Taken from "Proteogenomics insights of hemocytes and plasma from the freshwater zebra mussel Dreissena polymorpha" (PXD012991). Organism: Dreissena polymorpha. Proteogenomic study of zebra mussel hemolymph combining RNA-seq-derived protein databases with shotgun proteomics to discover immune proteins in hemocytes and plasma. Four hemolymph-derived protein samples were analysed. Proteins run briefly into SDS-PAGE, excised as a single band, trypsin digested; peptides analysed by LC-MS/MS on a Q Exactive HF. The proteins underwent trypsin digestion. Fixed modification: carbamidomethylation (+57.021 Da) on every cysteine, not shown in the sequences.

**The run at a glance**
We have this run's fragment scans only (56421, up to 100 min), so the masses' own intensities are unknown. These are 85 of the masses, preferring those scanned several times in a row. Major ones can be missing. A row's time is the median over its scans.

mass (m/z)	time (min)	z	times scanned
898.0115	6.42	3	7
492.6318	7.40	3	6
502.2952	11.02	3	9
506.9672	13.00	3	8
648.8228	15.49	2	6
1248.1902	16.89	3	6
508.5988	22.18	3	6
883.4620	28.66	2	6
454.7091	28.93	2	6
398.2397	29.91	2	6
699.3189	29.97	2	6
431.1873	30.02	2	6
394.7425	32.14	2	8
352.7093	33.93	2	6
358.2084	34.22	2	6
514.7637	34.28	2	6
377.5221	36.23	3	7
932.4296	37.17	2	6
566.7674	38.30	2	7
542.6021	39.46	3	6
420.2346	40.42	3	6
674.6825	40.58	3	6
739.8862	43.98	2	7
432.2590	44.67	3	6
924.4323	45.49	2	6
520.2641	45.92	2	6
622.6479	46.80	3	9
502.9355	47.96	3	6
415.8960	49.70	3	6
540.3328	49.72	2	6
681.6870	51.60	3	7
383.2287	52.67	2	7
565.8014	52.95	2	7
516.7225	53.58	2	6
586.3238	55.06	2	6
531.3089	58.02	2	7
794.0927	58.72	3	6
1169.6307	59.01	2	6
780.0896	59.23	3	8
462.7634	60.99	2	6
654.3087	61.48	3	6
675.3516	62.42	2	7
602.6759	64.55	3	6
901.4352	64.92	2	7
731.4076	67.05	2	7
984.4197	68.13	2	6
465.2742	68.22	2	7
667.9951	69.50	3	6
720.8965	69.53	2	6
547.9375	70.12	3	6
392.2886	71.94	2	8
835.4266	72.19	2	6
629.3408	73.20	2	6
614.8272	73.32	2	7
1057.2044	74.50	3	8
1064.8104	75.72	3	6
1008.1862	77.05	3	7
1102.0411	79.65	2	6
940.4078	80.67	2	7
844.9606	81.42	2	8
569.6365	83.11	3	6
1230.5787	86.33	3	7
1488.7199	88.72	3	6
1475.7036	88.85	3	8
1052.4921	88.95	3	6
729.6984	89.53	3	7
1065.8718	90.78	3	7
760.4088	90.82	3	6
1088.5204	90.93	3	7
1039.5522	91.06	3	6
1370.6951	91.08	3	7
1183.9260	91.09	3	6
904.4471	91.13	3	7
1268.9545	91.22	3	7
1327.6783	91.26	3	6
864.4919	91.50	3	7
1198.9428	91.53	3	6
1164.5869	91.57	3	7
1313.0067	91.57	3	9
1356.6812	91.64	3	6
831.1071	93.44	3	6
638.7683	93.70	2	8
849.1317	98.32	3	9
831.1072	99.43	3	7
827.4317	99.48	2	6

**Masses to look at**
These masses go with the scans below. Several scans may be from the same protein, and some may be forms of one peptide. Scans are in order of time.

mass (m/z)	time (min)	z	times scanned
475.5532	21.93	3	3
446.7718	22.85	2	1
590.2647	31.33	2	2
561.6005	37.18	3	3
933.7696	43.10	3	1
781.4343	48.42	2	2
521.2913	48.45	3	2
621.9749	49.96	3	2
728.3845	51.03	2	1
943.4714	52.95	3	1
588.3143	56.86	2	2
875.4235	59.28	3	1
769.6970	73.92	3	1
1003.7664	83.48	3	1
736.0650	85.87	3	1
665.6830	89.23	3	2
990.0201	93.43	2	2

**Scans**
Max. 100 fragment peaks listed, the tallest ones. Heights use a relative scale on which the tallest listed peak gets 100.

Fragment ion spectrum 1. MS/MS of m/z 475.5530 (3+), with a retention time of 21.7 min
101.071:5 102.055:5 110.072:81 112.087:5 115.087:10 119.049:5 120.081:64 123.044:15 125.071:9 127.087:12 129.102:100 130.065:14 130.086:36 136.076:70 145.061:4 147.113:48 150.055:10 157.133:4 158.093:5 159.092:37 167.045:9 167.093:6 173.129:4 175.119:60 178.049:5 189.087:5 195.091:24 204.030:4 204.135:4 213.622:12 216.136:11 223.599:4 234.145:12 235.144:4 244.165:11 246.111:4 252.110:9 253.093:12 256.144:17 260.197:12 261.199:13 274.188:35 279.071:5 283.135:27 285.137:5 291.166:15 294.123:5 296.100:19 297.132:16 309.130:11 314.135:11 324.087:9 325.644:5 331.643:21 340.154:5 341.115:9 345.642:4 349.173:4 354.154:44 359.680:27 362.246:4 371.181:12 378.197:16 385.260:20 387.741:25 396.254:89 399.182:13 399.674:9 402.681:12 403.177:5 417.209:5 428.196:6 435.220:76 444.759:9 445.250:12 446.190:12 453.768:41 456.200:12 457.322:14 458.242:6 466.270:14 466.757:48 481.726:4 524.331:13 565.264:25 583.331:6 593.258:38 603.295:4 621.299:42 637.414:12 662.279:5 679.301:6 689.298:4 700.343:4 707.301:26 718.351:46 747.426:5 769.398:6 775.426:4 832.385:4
Annotated peaks:
y1+ +K	147.113
y2+ +S	234.145
y3+ +G	291.166
y4+ +S	378.197
y5+ +G	435.220
y6+ +W	621.299
y7+ +P	718.351
y7++	359.680
b4+	399.182
b5+ +G	456.200
b6+ +H	593.258
b6++	297.132
b7+ +N	707.301
b7++	354.154
b8++ +P	402.681
y1-H2O+	129.102
y1-NH3+	130.086
y2-H2O+	216.136
y5-H2O+	417.209
y7-H2O+	700.343
b7-NH3++	345.642
a4+	371.181
a6+	565.264
a7+	679.301
internal GHN	309.130
internal PWGS	428.196
internal HGHN	446.190
Imm-H	110.072
Imm-F	120.081
Imm-W	159.092
Assignment: GGFHGHNPWGSGSK
Reliability: 99%

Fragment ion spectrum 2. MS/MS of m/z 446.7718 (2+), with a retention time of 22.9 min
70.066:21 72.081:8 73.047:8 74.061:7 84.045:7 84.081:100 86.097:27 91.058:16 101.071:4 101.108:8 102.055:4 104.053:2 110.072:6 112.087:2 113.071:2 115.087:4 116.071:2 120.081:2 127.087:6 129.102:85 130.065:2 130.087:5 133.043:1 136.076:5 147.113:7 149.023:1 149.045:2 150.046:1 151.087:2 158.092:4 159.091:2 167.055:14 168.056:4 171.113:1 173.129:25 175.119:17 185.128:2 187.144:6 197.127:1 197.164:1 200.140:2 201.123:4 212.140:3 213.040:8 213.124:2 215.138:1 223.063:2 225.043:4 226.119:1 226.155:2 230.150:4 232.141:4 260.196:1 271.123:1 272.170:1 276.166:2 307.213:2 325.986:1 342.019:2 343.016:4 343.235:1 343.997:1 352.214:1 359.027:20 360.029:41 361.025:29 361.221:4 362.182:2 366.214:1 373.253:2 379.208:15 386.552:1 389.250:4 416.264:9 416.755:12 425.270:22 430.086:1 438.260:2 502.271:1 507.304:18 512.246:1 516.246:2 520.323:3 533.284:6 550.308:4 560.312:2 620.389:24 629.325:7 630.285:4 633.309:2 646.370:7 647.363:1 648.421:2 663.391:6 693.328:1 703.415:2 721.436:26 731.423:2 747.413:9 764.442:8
Annotated peaks:
y1+ +R	175.119
y2+ +G	232.141
y3+ +F	379.208
y4+ +K(carb)	550.308
y5+ +I	663.391
y6+ +T	764.442
b2+ +KT	230.150
b3+ +I	343.235
y1-NH3+	158.092
y3-NH3+	362.182
y4-NH3+	533.284
y5-NH3+	646.370
y6-NH3+	747.413
b2-H2O+	212.140
b2-NH3+	213.124
a1+	101.108
p-NH3++	438.260
Imm-T	74.061
Imm-K-NH3	84.081
Imm-L/I	86.097
Imm-R-NH3	112.087
Imm-F	120.081
Assignment: KTIK(carb)FGR
Reliability: 75%
Not ruled out: another sequence or form, 25%

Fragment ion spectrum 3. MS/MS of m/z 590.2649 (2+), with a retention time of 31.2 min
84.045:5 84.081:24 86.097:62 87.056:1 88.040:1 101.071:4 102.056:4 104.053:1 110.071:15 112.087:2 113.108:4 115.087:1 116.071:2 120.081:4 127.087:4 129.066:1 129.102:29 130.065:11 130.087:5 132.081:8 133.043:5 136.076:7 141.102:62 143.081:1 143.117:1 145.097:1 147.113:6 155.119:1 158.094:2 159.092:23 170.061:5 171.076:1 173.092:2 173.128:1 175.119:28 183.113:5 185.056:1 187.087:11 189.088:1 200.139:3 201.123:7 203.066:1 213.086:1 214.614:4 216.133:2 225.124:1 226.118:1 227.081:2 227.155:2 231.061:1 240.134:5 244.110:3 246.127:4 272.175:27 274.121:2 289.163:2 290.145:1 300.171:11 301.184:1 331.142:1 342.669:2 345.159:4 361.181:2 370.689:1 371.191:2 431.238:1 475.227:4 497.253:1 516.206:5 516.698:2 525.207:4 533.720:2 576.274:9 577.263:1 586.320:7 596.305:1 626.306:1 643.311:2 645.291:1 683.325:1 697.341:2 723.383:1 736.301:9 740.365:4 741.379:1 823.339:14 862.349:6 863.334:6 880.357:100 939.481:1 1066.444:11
Annotated peaks:
y1+ +R	175.119
y2+ +D	290.145
y3+ +A	361.181
y4+ +N	475.227
y5+ +T	576.274
y6+ +C	736.301
y7+ +S	823.339
y8+ +G	880.357
y9+ +W	1066.444
y9++	533.720
b2+ +IW	300.171
y1-NH3+	158.094
y8-H2O+	862.349
y8-NH3+	863.334
y9-NH3++	525.207
a2+	272.175
internal WG	244.110
internal WGS	331.142
Imm-L/I	86.097
Imm-N	87.056
Imm-D	88.040
Imm-R-NH3	112.087
Imm-C(cam)	133.043
Imm-W	159.092
Assignment: IWGSCTNADR
Reliability: 99%

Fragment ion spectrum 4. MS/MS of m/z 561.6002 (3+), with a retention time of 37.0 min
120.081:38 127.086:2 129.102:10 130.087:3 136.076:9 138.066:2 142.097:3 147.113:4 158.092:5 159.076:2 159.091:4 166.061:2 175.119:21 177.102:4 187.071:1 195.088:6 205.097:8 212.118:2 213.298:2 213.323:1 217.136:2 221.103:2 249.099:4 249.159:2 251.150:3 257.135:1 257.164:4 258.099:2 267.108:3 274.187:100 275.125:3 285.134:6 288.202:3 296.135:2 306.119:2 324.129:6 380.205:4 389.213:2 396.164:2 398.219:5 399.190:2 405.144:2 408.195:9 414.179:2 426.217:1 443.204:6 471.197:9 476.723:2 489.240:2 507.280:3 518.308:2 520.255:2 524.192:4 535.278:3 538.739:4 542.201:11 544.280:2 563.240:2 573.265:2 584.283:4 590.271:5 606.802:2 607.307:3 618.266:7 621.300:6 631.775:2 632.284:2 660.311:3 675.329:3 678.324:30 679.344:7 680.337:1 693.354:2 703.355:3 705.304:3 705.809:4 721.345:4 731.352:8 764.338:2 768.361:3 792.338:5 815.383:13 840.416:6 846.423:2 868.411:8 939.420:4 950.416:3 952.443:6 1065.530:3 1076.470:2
Annotated peaks:
y1+ +R	175.119
y2+ +V	274.187
y3+ +D	389.213
y4+ +M	520.255
y5+ +T	621.300
y6+ +G	678.324
y7+ +H	815.383
y7++	408.195
y8+ +H	952.443
y8++	476.723
y9+ +L	1065.530
y10++ +F	606.802
y11++ +H	675.329
y13++ +GE	768.361
b2+ +FG	205.097
b4+ +EH	471.197
b5+ +F	618.266
b6+ +L	731.352
b7+ +H	868.411
b12++	705.304
y1-NH3+	158.092
y2-NH3+	257.164
y6-H2O+	660.311
y7-H2O++	399.190
b10-H2O++	573.265
a2+	177.102
a4+	443.204
a5+	590.271
a6+	703.355
a7+	840.416
internal GT	159.076
internal GE	187.071
internal HG	195.088
internal EH-H2O	249.099
internal LH	251.150
internal EH	267.108
internal HH	275.125
internal HF	285.134
internal HGT	296.135
internal GEH-H2O	306.119
internal GEH	324.129
internal EHF-H2O	396.164
internal HFL	398.219
internal GTMD	405.144
internal EHF	414.179
internal HFLH	535.278
Imm-F	120.081
y10++ 13C	607.307
b12++ 13C	705.809
Assignment: FGEHFLHHGTMDVR
Reliability: 99%

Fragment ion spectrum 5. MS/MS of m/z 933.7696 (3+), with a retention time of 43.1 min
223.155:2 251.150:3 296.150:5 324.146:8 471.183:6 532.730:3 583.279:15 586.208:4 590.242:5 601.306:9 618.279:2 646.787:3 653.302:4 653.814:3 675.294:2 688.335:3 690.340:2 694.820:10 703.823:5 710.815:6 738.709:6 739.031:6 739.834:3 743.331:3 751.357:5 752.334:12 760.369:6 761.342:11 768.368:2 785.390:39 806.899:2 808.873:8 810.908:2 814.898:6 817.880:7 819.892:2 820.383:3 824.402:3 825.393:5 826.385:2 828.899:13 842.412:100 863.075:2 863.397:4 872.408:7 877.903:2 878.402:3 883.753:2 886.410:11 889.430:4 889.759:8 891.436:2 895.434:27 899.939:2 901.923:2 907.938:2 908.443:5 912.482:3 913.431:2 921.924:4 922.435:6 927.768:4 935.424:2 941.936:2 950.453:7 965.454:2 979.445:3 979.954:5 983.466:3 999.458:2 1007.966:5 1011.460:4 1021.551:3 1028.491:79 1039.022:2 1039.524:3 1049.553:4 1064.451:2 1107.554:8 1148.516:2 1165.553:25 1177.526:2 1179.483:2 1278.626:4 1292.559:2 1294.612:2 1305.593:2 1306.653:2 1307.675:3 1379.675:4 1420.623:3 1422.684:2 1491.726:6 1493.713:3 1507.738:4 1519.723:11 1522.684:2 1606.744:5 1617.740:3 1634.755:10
Annotated peaks:
y5+	601.306
y6+ +S	688.335
y7+ +P	785.390
y8+ +G	842.412
y9+ +W	1028.491
y10+ +H	1165.553
y10++	583.279
y11+ +L	1278.626
y12+ +T	1379.675
y12++	690.340
y14+ +GA	1507.738
y15++ +I	810.908
y19++	1039.022
y20++ +H	1107.554
y24+++	863.075
b5+	471.183
b6+ +D	586.208
b11+	1179.483
b11++	590.242
b12+ +I	1292.559
b12++	646.787
b13++ +G	675.294
b14+ +A	1420.623
b14++	710.815
b15++ +T	761.342
b16+ +L	1634.755
b16++	817.880
b17++ +H	886.410
b18++ +W	979.445
b19++ +G	1007.966
b22++ +PSP	1148.516
y7-NH3+	768.368
y8-H2O+	824.402
y8-NH3+	825.393
y9-NH3+	1011.460
b15-H2O++	752.334
b16-NH3+	1617.740
b16-H2O++	808.873
b17-NH3++	877.903
b19-NH3++	999.458
p-H2O+++	927.768
internal LH-CO	223.155
internal LH	251.150
internal HW-CO	296.150
internal HW	324.146
b17-NH3++ 13C	878.402
b18++ 13C	979.954
y19++ 13C	1039.524
Assignment: DPSGNDHGRNEIGATLHWGPSPSQNR
Reliability: 99%

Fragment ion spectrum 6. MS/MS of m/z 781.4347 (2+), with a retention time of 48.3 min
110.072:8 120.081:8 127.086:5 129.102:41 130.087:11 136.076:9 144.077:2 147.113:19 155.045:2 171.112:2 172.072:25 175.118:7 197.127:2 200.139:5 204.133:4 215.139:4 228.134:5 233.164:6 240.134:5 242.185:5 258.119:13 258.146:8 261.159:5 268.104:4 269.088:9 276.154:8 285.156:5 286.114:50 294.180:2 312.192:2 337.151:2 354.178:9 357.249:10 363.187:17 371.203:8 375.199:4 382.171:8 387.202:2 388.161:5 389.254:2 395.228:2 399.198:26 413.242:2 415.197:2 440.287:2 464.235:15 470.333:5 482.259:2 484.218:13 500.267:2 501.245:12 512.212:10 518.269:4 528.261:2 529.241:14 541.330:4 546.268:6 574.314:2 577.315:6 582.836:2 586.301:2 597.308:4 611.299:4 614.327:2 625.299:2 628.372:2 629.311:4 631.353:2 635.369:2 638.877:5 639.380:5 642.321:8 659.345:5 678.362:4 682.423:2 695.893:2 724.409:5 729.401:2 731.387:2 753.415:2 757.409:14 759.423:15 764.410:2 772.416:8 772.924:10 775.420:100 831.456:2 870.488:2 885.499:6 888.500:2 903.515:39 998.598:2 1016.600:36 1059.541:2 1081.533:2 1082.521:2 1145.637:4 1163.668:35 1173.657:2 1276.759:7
Annotated peaks:
y1+ +K	147.113
y2+ +E	276.154
y3+ +S	363.187
y4+ +T	464.235
y5+ +L	577.315
y6+ +T	678.362
y7+ +P	775.420
y8+ +K	903.515
y9+ +L	1016.600
y10+ +F	1163.668
y11+ +L	1276.759
y11++	638.877
y12++ +N	695.893
y13++ +G	724.409
b2+ +NG	172.072
b3+ +N	286.114
b4+ +L	399.198
b5+ +F	546.268
b6+ +L	659.345
y1-H2O+	129.102
y1-NH3+	130.087
y2-H2O+	258.146
y7-H2O+	757.409
y8-H2O+	885.499
y9-H2O+	998.598
b2-NH3+	155.045
b3-H2O+	268.104
b3-NH3+	269.088
b4-NH3+	382.171
b5-H2O+	528.261
b5-NH3+	529.241
b6-NH3+	642.321
a2+	144.077
a3+	258.119
a4+	371.203
a5+	518.269
a6+	631.353
p-NH3++	772.924
internal TL-H2O	197.127
internal NL-CO	200.139
internal TL	215.139
internal NL	228.134
internal LF-CO	233.164
internal LK	242.185
internal LF	261.159
internal GNL	285.156
internal PTL-H2O	294.180
internal PTL	312.192
internal NLF	375.199
internal FLK	389.254
internal PTLT	413.242
internal LKPT	440.287
internal PTLTS	500.267
internal PTLTSE	629.311
Imm-F	120.081
y11++ 13C	639.380
Assignment: NGNLFLKPTLTSEK
Reliability: 99%

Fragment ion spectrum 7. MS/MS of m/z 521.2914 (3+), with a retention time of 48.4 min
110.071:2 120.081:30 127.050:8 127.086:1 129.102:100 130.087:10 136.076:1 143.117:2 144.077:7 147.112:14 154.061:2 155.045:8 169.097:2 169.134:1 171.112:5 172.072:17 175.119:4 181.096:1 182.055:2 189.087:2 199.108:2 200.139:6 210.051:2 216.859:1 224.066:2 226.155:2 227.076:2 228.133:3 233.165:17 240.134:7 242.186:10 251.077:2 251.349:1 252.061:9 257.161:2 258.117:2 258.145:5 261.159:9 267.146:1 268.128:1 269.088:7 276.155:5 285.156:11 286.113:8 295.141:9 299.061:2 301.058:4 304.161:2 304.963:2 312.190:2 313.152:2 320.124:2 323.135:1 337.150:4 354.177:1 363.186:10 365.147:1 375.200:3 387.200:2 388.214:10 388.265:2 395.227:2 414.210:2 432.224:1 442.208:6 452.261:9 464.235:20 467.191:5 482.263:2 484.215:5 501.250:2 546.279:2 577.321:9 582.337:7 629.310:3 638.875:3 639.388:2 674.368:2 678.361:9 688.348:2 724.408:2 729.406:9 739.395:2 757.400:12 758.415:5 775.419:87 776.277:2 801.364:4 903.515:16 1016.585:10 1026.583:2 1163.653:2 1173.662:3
Same neutral mass as scan 6, at another charge and at about the same time. Shared peaks include scan 6's y5+, y6+, y7+, y8+, y9+, y10+, y11++ and y13++.
Annotated peaks:
y1+ +K	147.112
y2+ +E	276.155
y3+ +S	363.186
y4+ +T	464.235
y5+ +L	577.321
y6+ +T	678.361
y7+ +P	775.419
y7++	388.214
y8+ +K	903.515
y8++	452.261
y9+ +L	1016.585
y10+ +F	1163.653
y10++	582.337
y11++ +L	638.875
y13++ +GN	724.408
b2+ +NG	172.072
b3+ +N	286.113
y1-H2O+	129.102
y1-NH3+	130.087
y2-H2O+	258.145
y7-H2O+	757.400
b2-H2O+	154.061
b2-NH3+	155.045
b3-NH3+	269.088
a2+	144.077
a3+	258.117
internal PT-CO	171.112
internal PT-H2O	181.096
internal TS	189.087
internal PT	199.108
internal NL-CO	200.139
internal KP	226.155
internal NL	228.133
internal LF-CO	233.165
internal LK	242.186
internal LF	261.159
internal GNL	285.156
internal PTL	312.190
internal NLF	375.200
internal GNLF	432.224
internal PTLTSE	629.310
Imm-F	120.081
Assignment: NGNLFLKPTLTSEK
Reliability: 99%

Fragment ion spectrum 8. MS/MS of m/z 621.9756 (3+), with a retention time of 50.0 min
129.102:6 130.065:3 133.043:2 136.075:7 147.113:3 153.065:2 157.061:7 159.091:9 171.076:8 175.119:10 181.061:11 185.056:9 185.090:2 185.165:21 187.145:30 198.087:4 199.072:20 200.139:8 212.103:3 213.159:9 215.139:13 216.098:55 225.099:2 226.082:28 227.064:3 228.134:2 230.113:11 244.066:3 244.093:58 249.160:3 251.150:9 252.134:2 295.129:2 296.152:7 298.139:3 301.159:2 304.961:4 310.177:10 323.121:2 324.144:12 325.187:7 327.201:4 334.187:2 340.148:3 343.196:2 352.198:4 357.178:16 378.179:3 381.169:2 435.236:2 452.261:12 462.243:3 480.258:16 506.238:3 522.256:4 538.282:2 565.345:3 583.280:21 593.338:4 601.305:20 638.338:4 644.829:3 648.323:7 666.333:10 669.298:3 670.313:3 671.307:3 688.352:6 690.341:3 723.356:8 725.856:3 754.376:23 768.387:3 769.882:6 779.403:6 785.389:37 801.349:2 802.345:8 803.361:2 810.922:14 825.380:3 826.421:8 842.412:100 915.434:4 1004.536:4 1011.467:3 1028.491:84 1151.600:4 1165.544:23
Against scan 5, the neutral mass is about 935.38 Da lighter. The peaks in common include that scan's y5+, y7+, y8+, y9+, y10+, y10++, y12++ and y15++. Shifted by that mass: that scan's b12+ to 357.178 (b3+ here).
Annotated peaks:
y1+ +R	175.119
y5+	601.305
y5++	301.159
y7+ +PS	785.389
y8+ +G	842.412
y9+ +W	1028.491
y10+ +H	1165.544
y10++	583.280
y12++ +TL	690.341
y13++ +A	725.856
y14++ +G	754.376
y15++ +I	810.922
b2+ +NE	244.093
b3+ +I	357.178
y6-NH3+	671.307
y8-NH3+	825.380
y9-NH3+	1011.467
y9-NH3++	506.238
b2-H2O+	226.082
b2-NH3+	227.064
b3-NH3+	340.148
a2+	216.098
internal PS	185.090
internal TL-CO	187.145
internal GAT-H2O	212.103
internal TL	215.139
internal GAT	230.113
internal LH	251.150
internal HW-CO	296.152
internal HW	324.144
internal TLH-H2O	334.187
internal IGAT	343.196
internal TLH	352.198
internal HWG	381.169
Imm-W	159.091
Assignment: NEIGATLHWGPSPSQNR
Reliability: 99%

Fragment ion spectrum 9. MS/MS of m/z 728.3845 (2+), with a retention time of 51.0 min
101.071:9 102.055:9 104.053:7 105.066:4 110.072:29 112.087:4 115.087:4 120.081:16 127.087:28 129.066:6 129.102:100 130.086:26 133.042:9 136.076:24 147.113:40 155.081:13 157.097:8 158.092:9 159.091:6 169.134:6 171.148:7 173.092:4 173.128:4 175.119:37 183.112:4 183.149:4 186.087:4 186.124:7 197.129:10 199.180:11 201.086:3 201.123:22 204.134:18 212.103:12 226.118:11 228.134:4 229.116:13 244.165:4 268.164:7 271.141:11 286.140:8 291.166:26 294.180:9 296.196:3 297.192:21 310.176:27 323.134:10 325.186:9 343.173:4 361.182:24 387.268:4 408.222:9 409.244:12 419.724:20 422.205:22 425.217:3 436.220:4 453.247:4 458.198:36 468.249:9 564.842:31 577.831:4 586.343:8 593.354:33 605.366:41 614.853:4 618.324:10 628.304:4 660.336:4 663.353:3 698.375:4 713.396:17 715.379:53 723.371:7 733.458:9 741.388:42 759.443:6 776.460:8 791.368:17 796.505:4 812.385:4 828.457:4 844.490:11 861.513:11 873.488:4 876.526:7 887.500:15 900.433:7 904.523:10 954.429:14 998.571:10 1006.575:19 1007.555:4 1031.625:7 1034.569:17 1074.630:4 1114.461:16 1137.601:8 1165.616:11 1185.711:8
Annotated peaks:
y1+ +K	147.113
y2+ +G	204.134
y3+ +S	291.166
y4+ +M	422.205
y6+ +PV	618.324
y7+ +P	715.379
y8+ +L	828.457
y10+ +GI	998.571
b3+ +EGR	343.173
b4+ +N(deam)	458.198
b6+ +GI	628.304
b7+ +L	741.388
b8++ +P	419.724
b9++ +P	468.249
b10+ +V	1034.569
b11+ +M	1165.616
y1-H2O+	129.102
y1-NH3+	130.086
y2-H2O+	186.124
b7-H2O+	723.371
a1+	102.055
a7+	713.396
a11+	1137.601
internal N(deam)GI	286.140
internal PPV	294.180
Imm-M	104.053
Imm-R-NH3	112.087
Assignment: EGRN(deam)GILPPVMSGK
Reliability: 98%

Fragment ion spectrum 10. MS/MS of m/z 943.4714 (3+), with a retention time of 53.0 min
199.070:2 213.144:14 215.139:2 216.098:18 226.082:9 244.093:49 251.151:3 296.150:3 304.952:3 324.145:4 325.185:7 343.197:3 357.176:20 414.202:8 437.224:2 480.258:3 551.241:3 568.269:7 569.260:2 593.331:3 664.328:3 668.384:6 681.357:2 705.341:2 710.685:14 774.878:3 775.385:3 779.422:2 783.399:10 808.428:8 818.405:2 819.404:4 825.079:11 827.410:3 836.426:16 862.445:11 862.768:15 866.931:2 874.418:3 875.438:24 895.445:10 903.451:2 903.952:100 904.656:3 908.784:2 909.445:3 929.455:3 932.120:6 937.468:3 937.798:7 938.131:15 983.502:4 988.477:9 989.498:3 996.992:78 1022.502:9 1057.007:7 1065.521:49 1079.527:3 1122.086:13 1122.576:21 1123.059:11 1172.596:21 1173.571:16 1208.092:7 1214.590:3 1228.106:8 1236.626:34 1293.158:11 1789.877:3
Against scan 8, this peptide measures about 964.49 Da heavier. Recurring here: scan 8's b2+ and b3+. Shifted by that mass, divided by the ion's charge: that scan's y5++ to 783.399 (y13++ here), y10++ to 1065.521 (y18++ here), y12++ to 1172.596 (y20++ here), y14++ to 1236.626 (y22++ here), y15++ to 1293.158 (y23++ here).
Annotated peaks:
y6+	668.384
y8+ +WE	983.502
y13++	783.399
y15++ +PS	875.438
y16++ +G	903.952
y17++ +W	996.992
y18++ +H	1065.521
y20++ +TL	1172.596
y22++ +GA	1236.626
y23++ +I	1293.158
y23+++	862.445
b2+ +NE	244.093
b3+ +I	357.176
b4+ +G	414.202
b8+	836.426
b9+ +W	1022.502
b10+ +G	1079.527
y4-NH3+	437.224
y7-H2O+	779.422
y9-NH3+	1122.576
y13-NH3++	774.878
y15-NH3++	866.931
y16-NH3+	1789.877
y16-NH3++	895.445
y17-NH3++	988.477
y18-NH3++	1057.007
y22-NH3++	1228.106
b2-H2O+	226.082
b6-H2O+	568.269
b6-NH3+	569.260
b7-H2O+	681.357
b8-NH3+	819.404
a2+	216.098
a8+	808.428
p-H2O+++	937.468
p-NH3+++	937.798
internal TL	215.139
internal LH	251.151
internal HW-CO	296.150
internal HW	324.145
internal IGAT	343.197
y13-NH3++ 13C	775.385
p-NH3+++ 13C	938.131
Assignment: NEIGATLHWGPSPSQNRWELTHAAR
Reliability: 99%

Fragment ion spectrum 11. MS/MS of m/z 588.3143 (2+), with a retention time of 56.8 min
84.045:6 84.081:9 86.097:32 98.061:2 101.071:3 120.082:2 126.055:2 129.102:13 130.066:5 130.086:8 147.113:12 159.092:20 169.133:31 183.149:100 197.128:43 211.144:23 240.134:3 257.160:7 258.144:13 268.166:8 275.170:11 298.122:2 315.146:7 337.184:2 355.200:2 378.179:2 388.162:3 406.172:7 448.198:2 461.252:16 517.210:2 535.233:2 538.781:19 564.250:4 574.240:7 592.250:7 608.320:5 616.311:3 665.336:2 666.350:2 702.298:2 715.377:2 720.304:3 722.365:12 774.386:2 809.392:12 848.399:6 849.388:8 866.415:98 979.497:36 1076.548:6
Annotated peaks:
y1+ +K	147.113
y2+ +Q	275.170
y3+ +W	461.252
y4+ +F	608.320
y5+ +G	665.336
y6+ +G	722.365
y7+ +S	809.392
y8+ +G	866.415
y9+ +I	979.497
y10+ +P	1076.548
y10++	538.781
b2+ +VP	197.128
b8+	715.377
y1-H2O+	129.102
y1-NH3+	130.086
y2-H2O+	257.160
y2-NH3+	258.144
y8-H2O+	848.399
y8-NH3+	849.388
a2+	169.133
internal PI-CO	183.149
internal PI	211.144
internal PIG	268.166
internal WQ	315.146
internal PIGS	355.200
internal GGFW	448.198
Imm-Q-NH3	84.045
Imm-K-NH3	84.081
Imm-L/I	86.097
Imm-Q	101.071
Imm-F	120.082
Imm-W	159.092
Assignment: VPIGSGGFWQK
Reliability: 99%

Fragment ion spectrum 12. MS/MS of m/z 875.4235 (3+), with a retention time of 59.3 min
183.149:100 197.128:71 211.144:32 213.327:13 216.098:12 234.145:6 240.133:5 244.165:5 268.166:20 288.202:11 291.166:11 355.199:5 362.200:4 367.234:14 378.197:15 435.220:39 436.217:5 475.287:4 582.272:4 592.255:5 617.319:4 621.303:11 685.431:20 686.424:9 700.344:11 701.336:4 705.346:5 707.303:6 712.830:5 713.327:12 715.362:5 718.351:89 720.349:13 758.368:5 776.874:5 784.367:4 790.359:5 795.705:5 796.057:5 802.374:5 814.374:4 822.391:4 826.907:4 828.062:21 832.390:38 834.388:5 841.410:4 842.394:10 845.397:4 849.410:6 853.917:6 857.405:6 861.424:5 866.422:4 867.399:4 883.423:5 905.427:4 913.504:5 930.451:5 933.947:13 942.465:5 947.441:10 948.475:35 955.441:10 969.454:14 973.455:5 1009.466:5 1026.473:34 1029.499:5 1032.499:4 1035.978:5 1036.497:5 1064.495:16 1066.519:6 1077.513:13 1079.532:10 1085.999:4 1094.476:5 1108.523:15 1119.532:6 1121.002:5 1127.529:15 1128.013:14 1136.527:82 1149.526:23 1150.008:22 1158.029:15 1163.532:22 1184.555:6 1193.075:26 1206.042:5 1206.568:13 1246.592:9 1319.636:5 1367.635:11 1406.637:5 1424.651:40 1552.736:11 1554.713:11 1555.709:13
Annotated peaks: -
Assignment: unidentified

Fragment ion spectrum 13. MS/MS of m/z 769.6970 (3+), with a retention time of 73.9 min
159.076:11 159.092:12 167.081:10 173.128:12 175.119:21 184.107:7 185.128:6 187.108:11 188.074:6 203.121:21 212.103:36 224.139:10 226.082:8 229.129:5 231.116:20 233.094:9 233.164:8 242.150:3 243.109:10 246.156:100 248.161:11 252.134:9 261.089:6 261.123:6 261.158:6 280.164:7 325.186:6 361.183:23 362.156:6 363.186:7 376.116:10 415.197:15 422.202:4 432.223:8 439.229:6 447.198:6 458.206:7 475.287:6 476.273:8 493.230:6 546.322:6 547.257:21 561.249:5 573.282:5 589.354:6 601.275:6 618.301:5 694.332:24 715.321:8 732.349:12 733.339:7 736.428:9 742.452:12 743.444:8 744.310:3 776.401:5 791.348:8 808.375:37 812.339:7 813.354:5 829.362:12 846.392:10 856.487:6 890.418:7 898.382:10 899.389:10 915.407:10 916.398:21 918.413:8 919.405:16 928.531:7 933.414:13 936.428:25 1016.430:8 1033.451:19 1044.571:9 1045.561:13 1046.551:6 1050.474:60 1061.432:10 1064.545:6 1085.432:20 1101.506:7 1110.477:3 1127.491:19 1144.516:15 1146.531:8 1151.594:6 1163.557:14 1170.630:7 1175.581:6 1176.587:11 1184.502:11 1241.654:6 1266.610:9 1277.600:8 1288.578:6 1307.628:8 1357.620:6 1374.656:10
Annotated peaks:
y1+ +R	175.119
y2+ +A	246.156
y3+ +D	361.183
y4+ +W	547.257
y5+ +F	694.332
y6+ +N	808.375
y7+ +Q	936.428
y8+ +N	1050.474
y9+ +I	1163.557
y10+ +N	1277.600
y11+ +P	1374.656
b3+ +(carb)-KPY	432.223
b4+ +W	618.301
b5+ +N	732.349
b6+ +N	846.392
b7+ +S	933.414
b9+ +PN	1144.516
y2-NH3+	229.129
y6-NH3+	791.348
y7-H2O+	918.413
y7-NH3+	919.405
y8-NH3+	1033.451
y9-NH3+	1146.531
y9-H2O++	573.282
y11-NH3+	1357.620
b2-NH3+	252.134
b3-NH3+	415.197
b4-NH3+	601.275
b5-NH3+	715.321
b6-NH3+	829.362
b7-H2O+	915.407
b7-NH3+	916.398
b7-H2O++	458.206
b9-NH3+	1127.491
internal PN-CO	184.107
internal PN	212.103
internal NQ	243.109
internal PY	261.123
internal PNI	325.186
internal PNIN	439.229
internal PYWN	561.249
Imm-W	159.092
Assignment: (carb)-KPYWNNSPNINQNFWDAR
Reliability: 85%
Not ruled out: another sequence or form, 15%

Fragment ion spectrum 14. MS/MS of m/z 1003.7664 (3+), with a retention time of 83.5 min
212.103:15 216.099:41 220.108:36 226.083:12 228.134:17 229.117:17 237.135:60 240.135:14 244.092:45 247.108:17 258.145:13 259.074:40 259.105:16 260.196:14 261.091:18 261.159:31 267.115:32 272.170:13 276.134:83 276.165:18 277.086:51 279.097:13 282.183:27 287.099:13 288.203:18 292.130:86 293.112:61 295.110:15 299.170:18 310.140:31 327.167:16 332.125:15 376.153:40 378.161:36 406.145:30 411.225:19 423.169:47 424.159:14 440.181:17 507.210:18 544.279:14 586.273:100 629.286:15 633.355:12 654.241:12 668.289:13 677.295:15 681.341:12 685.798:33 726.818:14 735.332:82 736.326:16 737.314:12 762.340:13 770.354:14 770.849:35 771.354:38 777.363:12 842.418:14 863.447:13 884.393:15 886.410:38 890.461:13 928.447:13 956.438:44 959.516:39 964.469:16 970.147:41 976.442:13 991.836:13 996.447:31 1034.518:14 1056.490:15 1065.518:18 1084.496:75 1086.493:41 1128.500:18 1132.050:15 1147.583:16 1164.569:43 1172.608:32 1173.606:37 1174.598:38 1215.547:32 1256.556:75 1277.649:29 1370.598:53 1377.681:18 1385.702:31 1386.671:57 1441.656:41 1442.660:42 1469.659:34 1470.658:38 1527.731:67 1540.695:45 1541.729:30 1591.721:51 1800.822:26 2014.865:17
Annotated peaks:
y2+ +QY	310.140
b2+ +NE	244.092
b4+ +WR	586.273
b6+ +PS	770.354
b7+ +W	956.438
b8+ +Q	1084.496
b10+ +GD	1256.556
b11+ +N	1370.598
b11++	685.798
b12+ +V	1469.659
b12++	735.332
b13+ +A	1540.695
b13++	770.849
b17+	2014.865
y2-H2O+	292.130
y2-NH3+	293.112
y3-NH3+	440.181
b2-H2O+	226.083
b12-NH3++	726.818
b13-NH3++	762.340
a2+	216.099
a7+	928.447
a12+	1441.656
internal GDN	287.099
internal AME	332.125
internal VEM(ox)	376.153
internal M(ox)FQ	423.169
internal EVDY	507.210
b13++ 13C	771.354
a12+ 13C	1442.660
b12+ 13C	1470.658
Assignment: NEWRPSWQGDNVAMEVDYVEM(ox)FQY
Reliability: 50%
Not ruled out: NEWRPSWQGDNVAM(ox)EVDYVEMFQY, 35%
Same sequence; the site is what is uncertain.

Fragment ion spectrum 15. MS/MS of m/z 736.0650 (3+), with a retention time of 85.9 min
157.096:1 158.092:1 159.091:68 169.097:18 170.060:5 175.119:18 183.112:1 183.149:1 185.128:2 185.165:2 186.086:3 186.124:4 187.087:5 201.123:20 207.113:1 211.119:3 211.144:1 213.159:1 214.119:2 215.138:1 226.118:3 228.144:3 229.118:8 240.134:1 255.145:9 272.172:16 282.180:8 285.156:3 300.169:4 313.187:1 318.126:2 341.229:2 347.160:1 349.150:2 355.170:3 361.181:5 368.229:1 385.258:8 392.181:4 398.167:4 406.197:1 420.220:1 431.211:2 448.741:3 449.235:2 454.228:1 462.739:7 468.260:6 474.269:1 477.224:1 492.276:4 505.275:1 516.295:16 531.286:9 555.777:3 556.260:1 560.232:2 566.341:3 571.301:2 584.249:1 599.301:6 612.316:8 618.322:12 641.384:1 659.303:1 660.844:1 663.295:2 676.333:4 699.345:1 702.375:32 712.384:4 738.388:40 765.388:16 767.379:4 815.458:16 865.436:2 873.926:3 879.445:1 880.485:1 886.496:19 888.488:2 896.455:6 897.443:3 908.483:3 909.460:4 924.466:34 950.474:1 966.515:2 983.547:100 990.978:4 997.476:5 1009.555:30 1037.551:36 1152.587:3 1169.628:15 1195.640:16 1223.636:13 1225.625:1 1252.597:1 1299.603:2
Annotated peaks:
y1+ +R	175.119
y2+ +P	272.172
y3+ +L	385.258
y4+ +M	516.295
y5+ +W	702.375
y6+ +I	815.458
y7+ +A	886.496
y8+ +P	983.547
y8++	492.276
y9+ +W	1169.628
y17+++	712.384
b2+ +AR	228.144
b3+ +I	341.229
b5+ +PQ	566.341
b7+ +GD	738.388
b8+ +W	924.466
b8++	462.739
b9+ +I	1037.551
b10+ +W	1223.636
b10++	612.316
b11++ +P	660.844
y1-NH3+	158.092
y2-NH3+	255.145
y3-NH3+	368.229
y8-NH3+	966.515
b2-NH3+	211.119
b7-NH3++	361.181
b8-NH3++	454.228
a9+	1009.555
a10+	1195.640
internal PA	169.097
internal IP-CO	183.149
internal AI	185.128
internal QG	186.086
internal IP	211.144
internal PQ	226.118
internal PAI	282.180
internal WI	300.169
internal WM	318.126
internal PQGD	398.167
internal IWM	431.211
internal IWPA	468.260
internal PQGDW	584.249
internal PAIWM	599.301
Imm-W	159.091
Assignment: ARIPQGDWIWPAIWMLPR
Reliability: 99%

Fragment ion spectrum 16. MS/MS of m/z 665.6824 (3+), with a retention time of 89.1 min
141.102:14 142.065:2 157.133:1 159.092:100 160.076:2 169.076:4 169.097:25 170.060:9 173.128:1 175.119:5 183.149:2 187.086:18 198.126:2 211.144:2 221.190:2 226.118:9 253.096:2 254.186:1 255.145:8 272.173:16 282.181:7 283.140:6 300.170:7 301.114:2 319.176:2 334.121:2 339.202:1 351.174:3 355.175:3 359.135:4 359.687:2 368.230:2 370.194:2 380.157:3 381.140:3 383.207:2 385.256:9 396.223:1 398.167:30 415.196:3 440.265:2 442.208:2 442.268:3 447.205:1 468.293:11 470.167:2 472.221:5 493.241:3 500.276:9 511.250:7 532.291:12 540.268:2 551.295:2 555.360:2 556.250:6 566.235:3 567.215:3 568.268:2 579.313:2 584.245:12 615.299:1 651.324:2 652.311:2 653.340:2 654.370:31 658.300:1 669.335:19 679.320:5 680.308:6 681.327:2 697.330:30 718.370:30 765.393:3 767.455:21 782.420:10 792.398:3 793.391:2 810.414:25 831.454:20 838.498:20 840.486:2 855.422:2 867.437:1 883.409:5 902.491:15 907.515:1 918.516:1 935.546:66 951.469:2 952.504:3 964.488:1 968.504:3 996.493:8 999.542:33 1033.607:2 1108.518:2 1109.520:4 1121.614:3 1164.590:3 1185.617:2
Relative to scan 15, this peptide measures about 211.15 Da lighter. The peaks in common include that scan's y1+, y2+ and y3+.
Annotated peaks:
y1+ +R	175.119
y2+ +P	272.173
y3+ +L	385.256
y4+ +M(ox)	532.291
y5+ +W	718.370
y5++	359.687
y6+ +I	831.454
y7+ +A	902.491
y8+ +P	999.542
y8++	500.276
y9+ +W	1185.617
b2+ +IP	211.144
b3+ +Q	339.202
b4+ +G	396.223
b5+ +D	511.250
b6+ +W	697.330
b7+ +I	810.414
b8+ +W	996.493
b10+ +PA	1164.590
y2-NH3+	255.145
y3-NH3+	368.230
y4-CH4SO+	468.293
y5-CH4SO+	654.370
y5-NH3++	351.174
y6-CH4SO+	767.455
y7-CH4SO+	838.498
y8-CH4SO+	935.546
b5-H2O+	493.241
b6-H2O+	679.320
b6-NH3+	680.308
b7-H2O+	792.398
b7-NH3+	793.391
a2+	183.149
a6+	669.335
a7+	782.420
a8+	968.504
internal PA-CO	141.102
internal PA	169.097
internal PQ	226.118
internal PAI	282.181
internal PQG	283.140
internal WI	300.170
internal QGD	301.114
internal WM(ox)	334.121
internal WPA	355.175
internal GDW	359.135
internal PQGD	398.167
internal DWI	415.196
internal IWM(ox)	447.205
internal GDWI	472.221
internal PQGDW	584.245
internal PAIWM(ox)	615.299
Imm-W	159.092
Assignment: IPQGDWIWPAIWM(ox)LPR
Reliability: 99%

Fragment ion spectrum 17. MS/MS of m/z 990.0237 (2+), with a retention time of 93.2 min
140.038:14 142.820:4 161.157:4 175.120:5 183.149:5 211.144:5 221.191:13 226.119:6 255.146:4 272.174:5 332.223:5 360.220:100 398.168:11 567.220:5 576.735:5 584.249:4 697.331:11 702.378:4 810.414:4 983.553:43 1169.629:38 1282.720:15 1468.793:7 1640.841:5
Relative to scan 16, the neutral mass is about 15.99 Da lighter. Recurring here: scan 16's b2+, b6+, b7+, y1+ and y2+. Shifted by that mass: scan 16's y5+ to 702.378, y8+ to 983.553, y9+ to 1169.629.
Annotated peaks:
y1+ +R	175.120
y2+ +P	272.174
y5+ +WML	702.378
y8+ +PAI	983.553
y9+ +W	1169.629
y10+ +I	1282.720
y11+ +W	1468.793
y13+ +GD	1640.841
b2+ +IP	211.144
b6+	697.331
b7+ +I	810.414
y2-NH3+	255.146
a2+	183.149
internal PQ	226.119
internal PQGD	398.168
internal PQGDW	584.249
Assignment: IPQGDWIWPAIWMLPR
Reliability: 99%

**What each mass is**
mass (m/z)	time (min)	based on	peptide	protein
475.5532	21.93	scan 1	GGFHGHNPWGSGSK	GH16 domain-containing protein (A0A9D4DRI8)
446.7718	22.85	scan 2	KTIK(carb)FGR (uncertain)	GH16 domain-containing protein (A0A9D4DRI8), if the peptide is right
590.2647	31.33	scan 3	IWGSCTNADR	GH16 domain-containing protein (A0A9D4DRI8)
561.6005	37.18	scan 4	FGEHFLHHGTMDVR	GH16 domain-containing protein (A0A9D4DRI8)
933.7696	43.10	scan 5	DPSGNDHGRNEIGATLHWGPSPSQNR	GH16 domain-containing protein (A0A9D4DRI8)
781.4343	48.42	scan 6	NGNLFLKPTLTSEK	GH16 domain-containing protein (A0A9D4DRI8)
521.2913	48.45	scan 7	NGNLFLKPTLTSEK	GH16 domain-containing protein (A0A9D4DRI8)
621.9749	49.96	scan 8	NEIGATLHWGPSPSQNR	GH16 domain-containing protein (A0A9D4DRI8)
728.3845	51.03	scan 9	EGRN(deam)GILPPVMSGK	GH16 domain-containing protein (A0A9D4DRI8)
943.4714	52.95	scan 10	NEIGATLHWGPSPSQNRWELTHAAR	GH16 domain-containing protein (A0A9D4DRI8)
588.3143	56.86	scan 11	VPIGSGGFWQK	GH16 domain-containing protein (A0A9D4DRI8)
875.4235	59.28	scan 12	unlabelled	-
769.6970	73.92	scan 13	(carb)-KPYWNNSPNINQNFWDAR	GH16 domain-containing protein (A0A9D4DRI8)
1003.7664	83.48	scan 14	NEWRPSWQGDNVAMEVDYVEM(ox)FQY (site uncertain)	GH16 domain-containing protein (A0A9D4DRI8)
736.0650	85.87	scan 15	ARIPQGDWIWPAIWMLPR	GH16 domain-containing protein (A0A9D4DRI8)
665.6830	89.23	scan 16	IPQGDWIWPAIWM(ox)LPR	GH16 domain-containing protein (A0A9D4DRI8)
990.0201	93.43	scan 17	IPQGDWIWPAIWMLPR	GH16 domain-containing protein (A0A9D4DRI8)

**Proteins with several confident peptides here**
- Scans 1, 3, 4, 5, 6, 7, 8, 9, 10, 11, 13, 14, 15, 16 and 17: 13 peptides of GH16 domain-containing protein (DPMN_188878, A0A9D4DRI8). These scans cover residues 193-220, 222-231, 237-250, 266-283, 309-342, 375-399 and 432-473 of its 473 residues. Scan 2 may belong here too.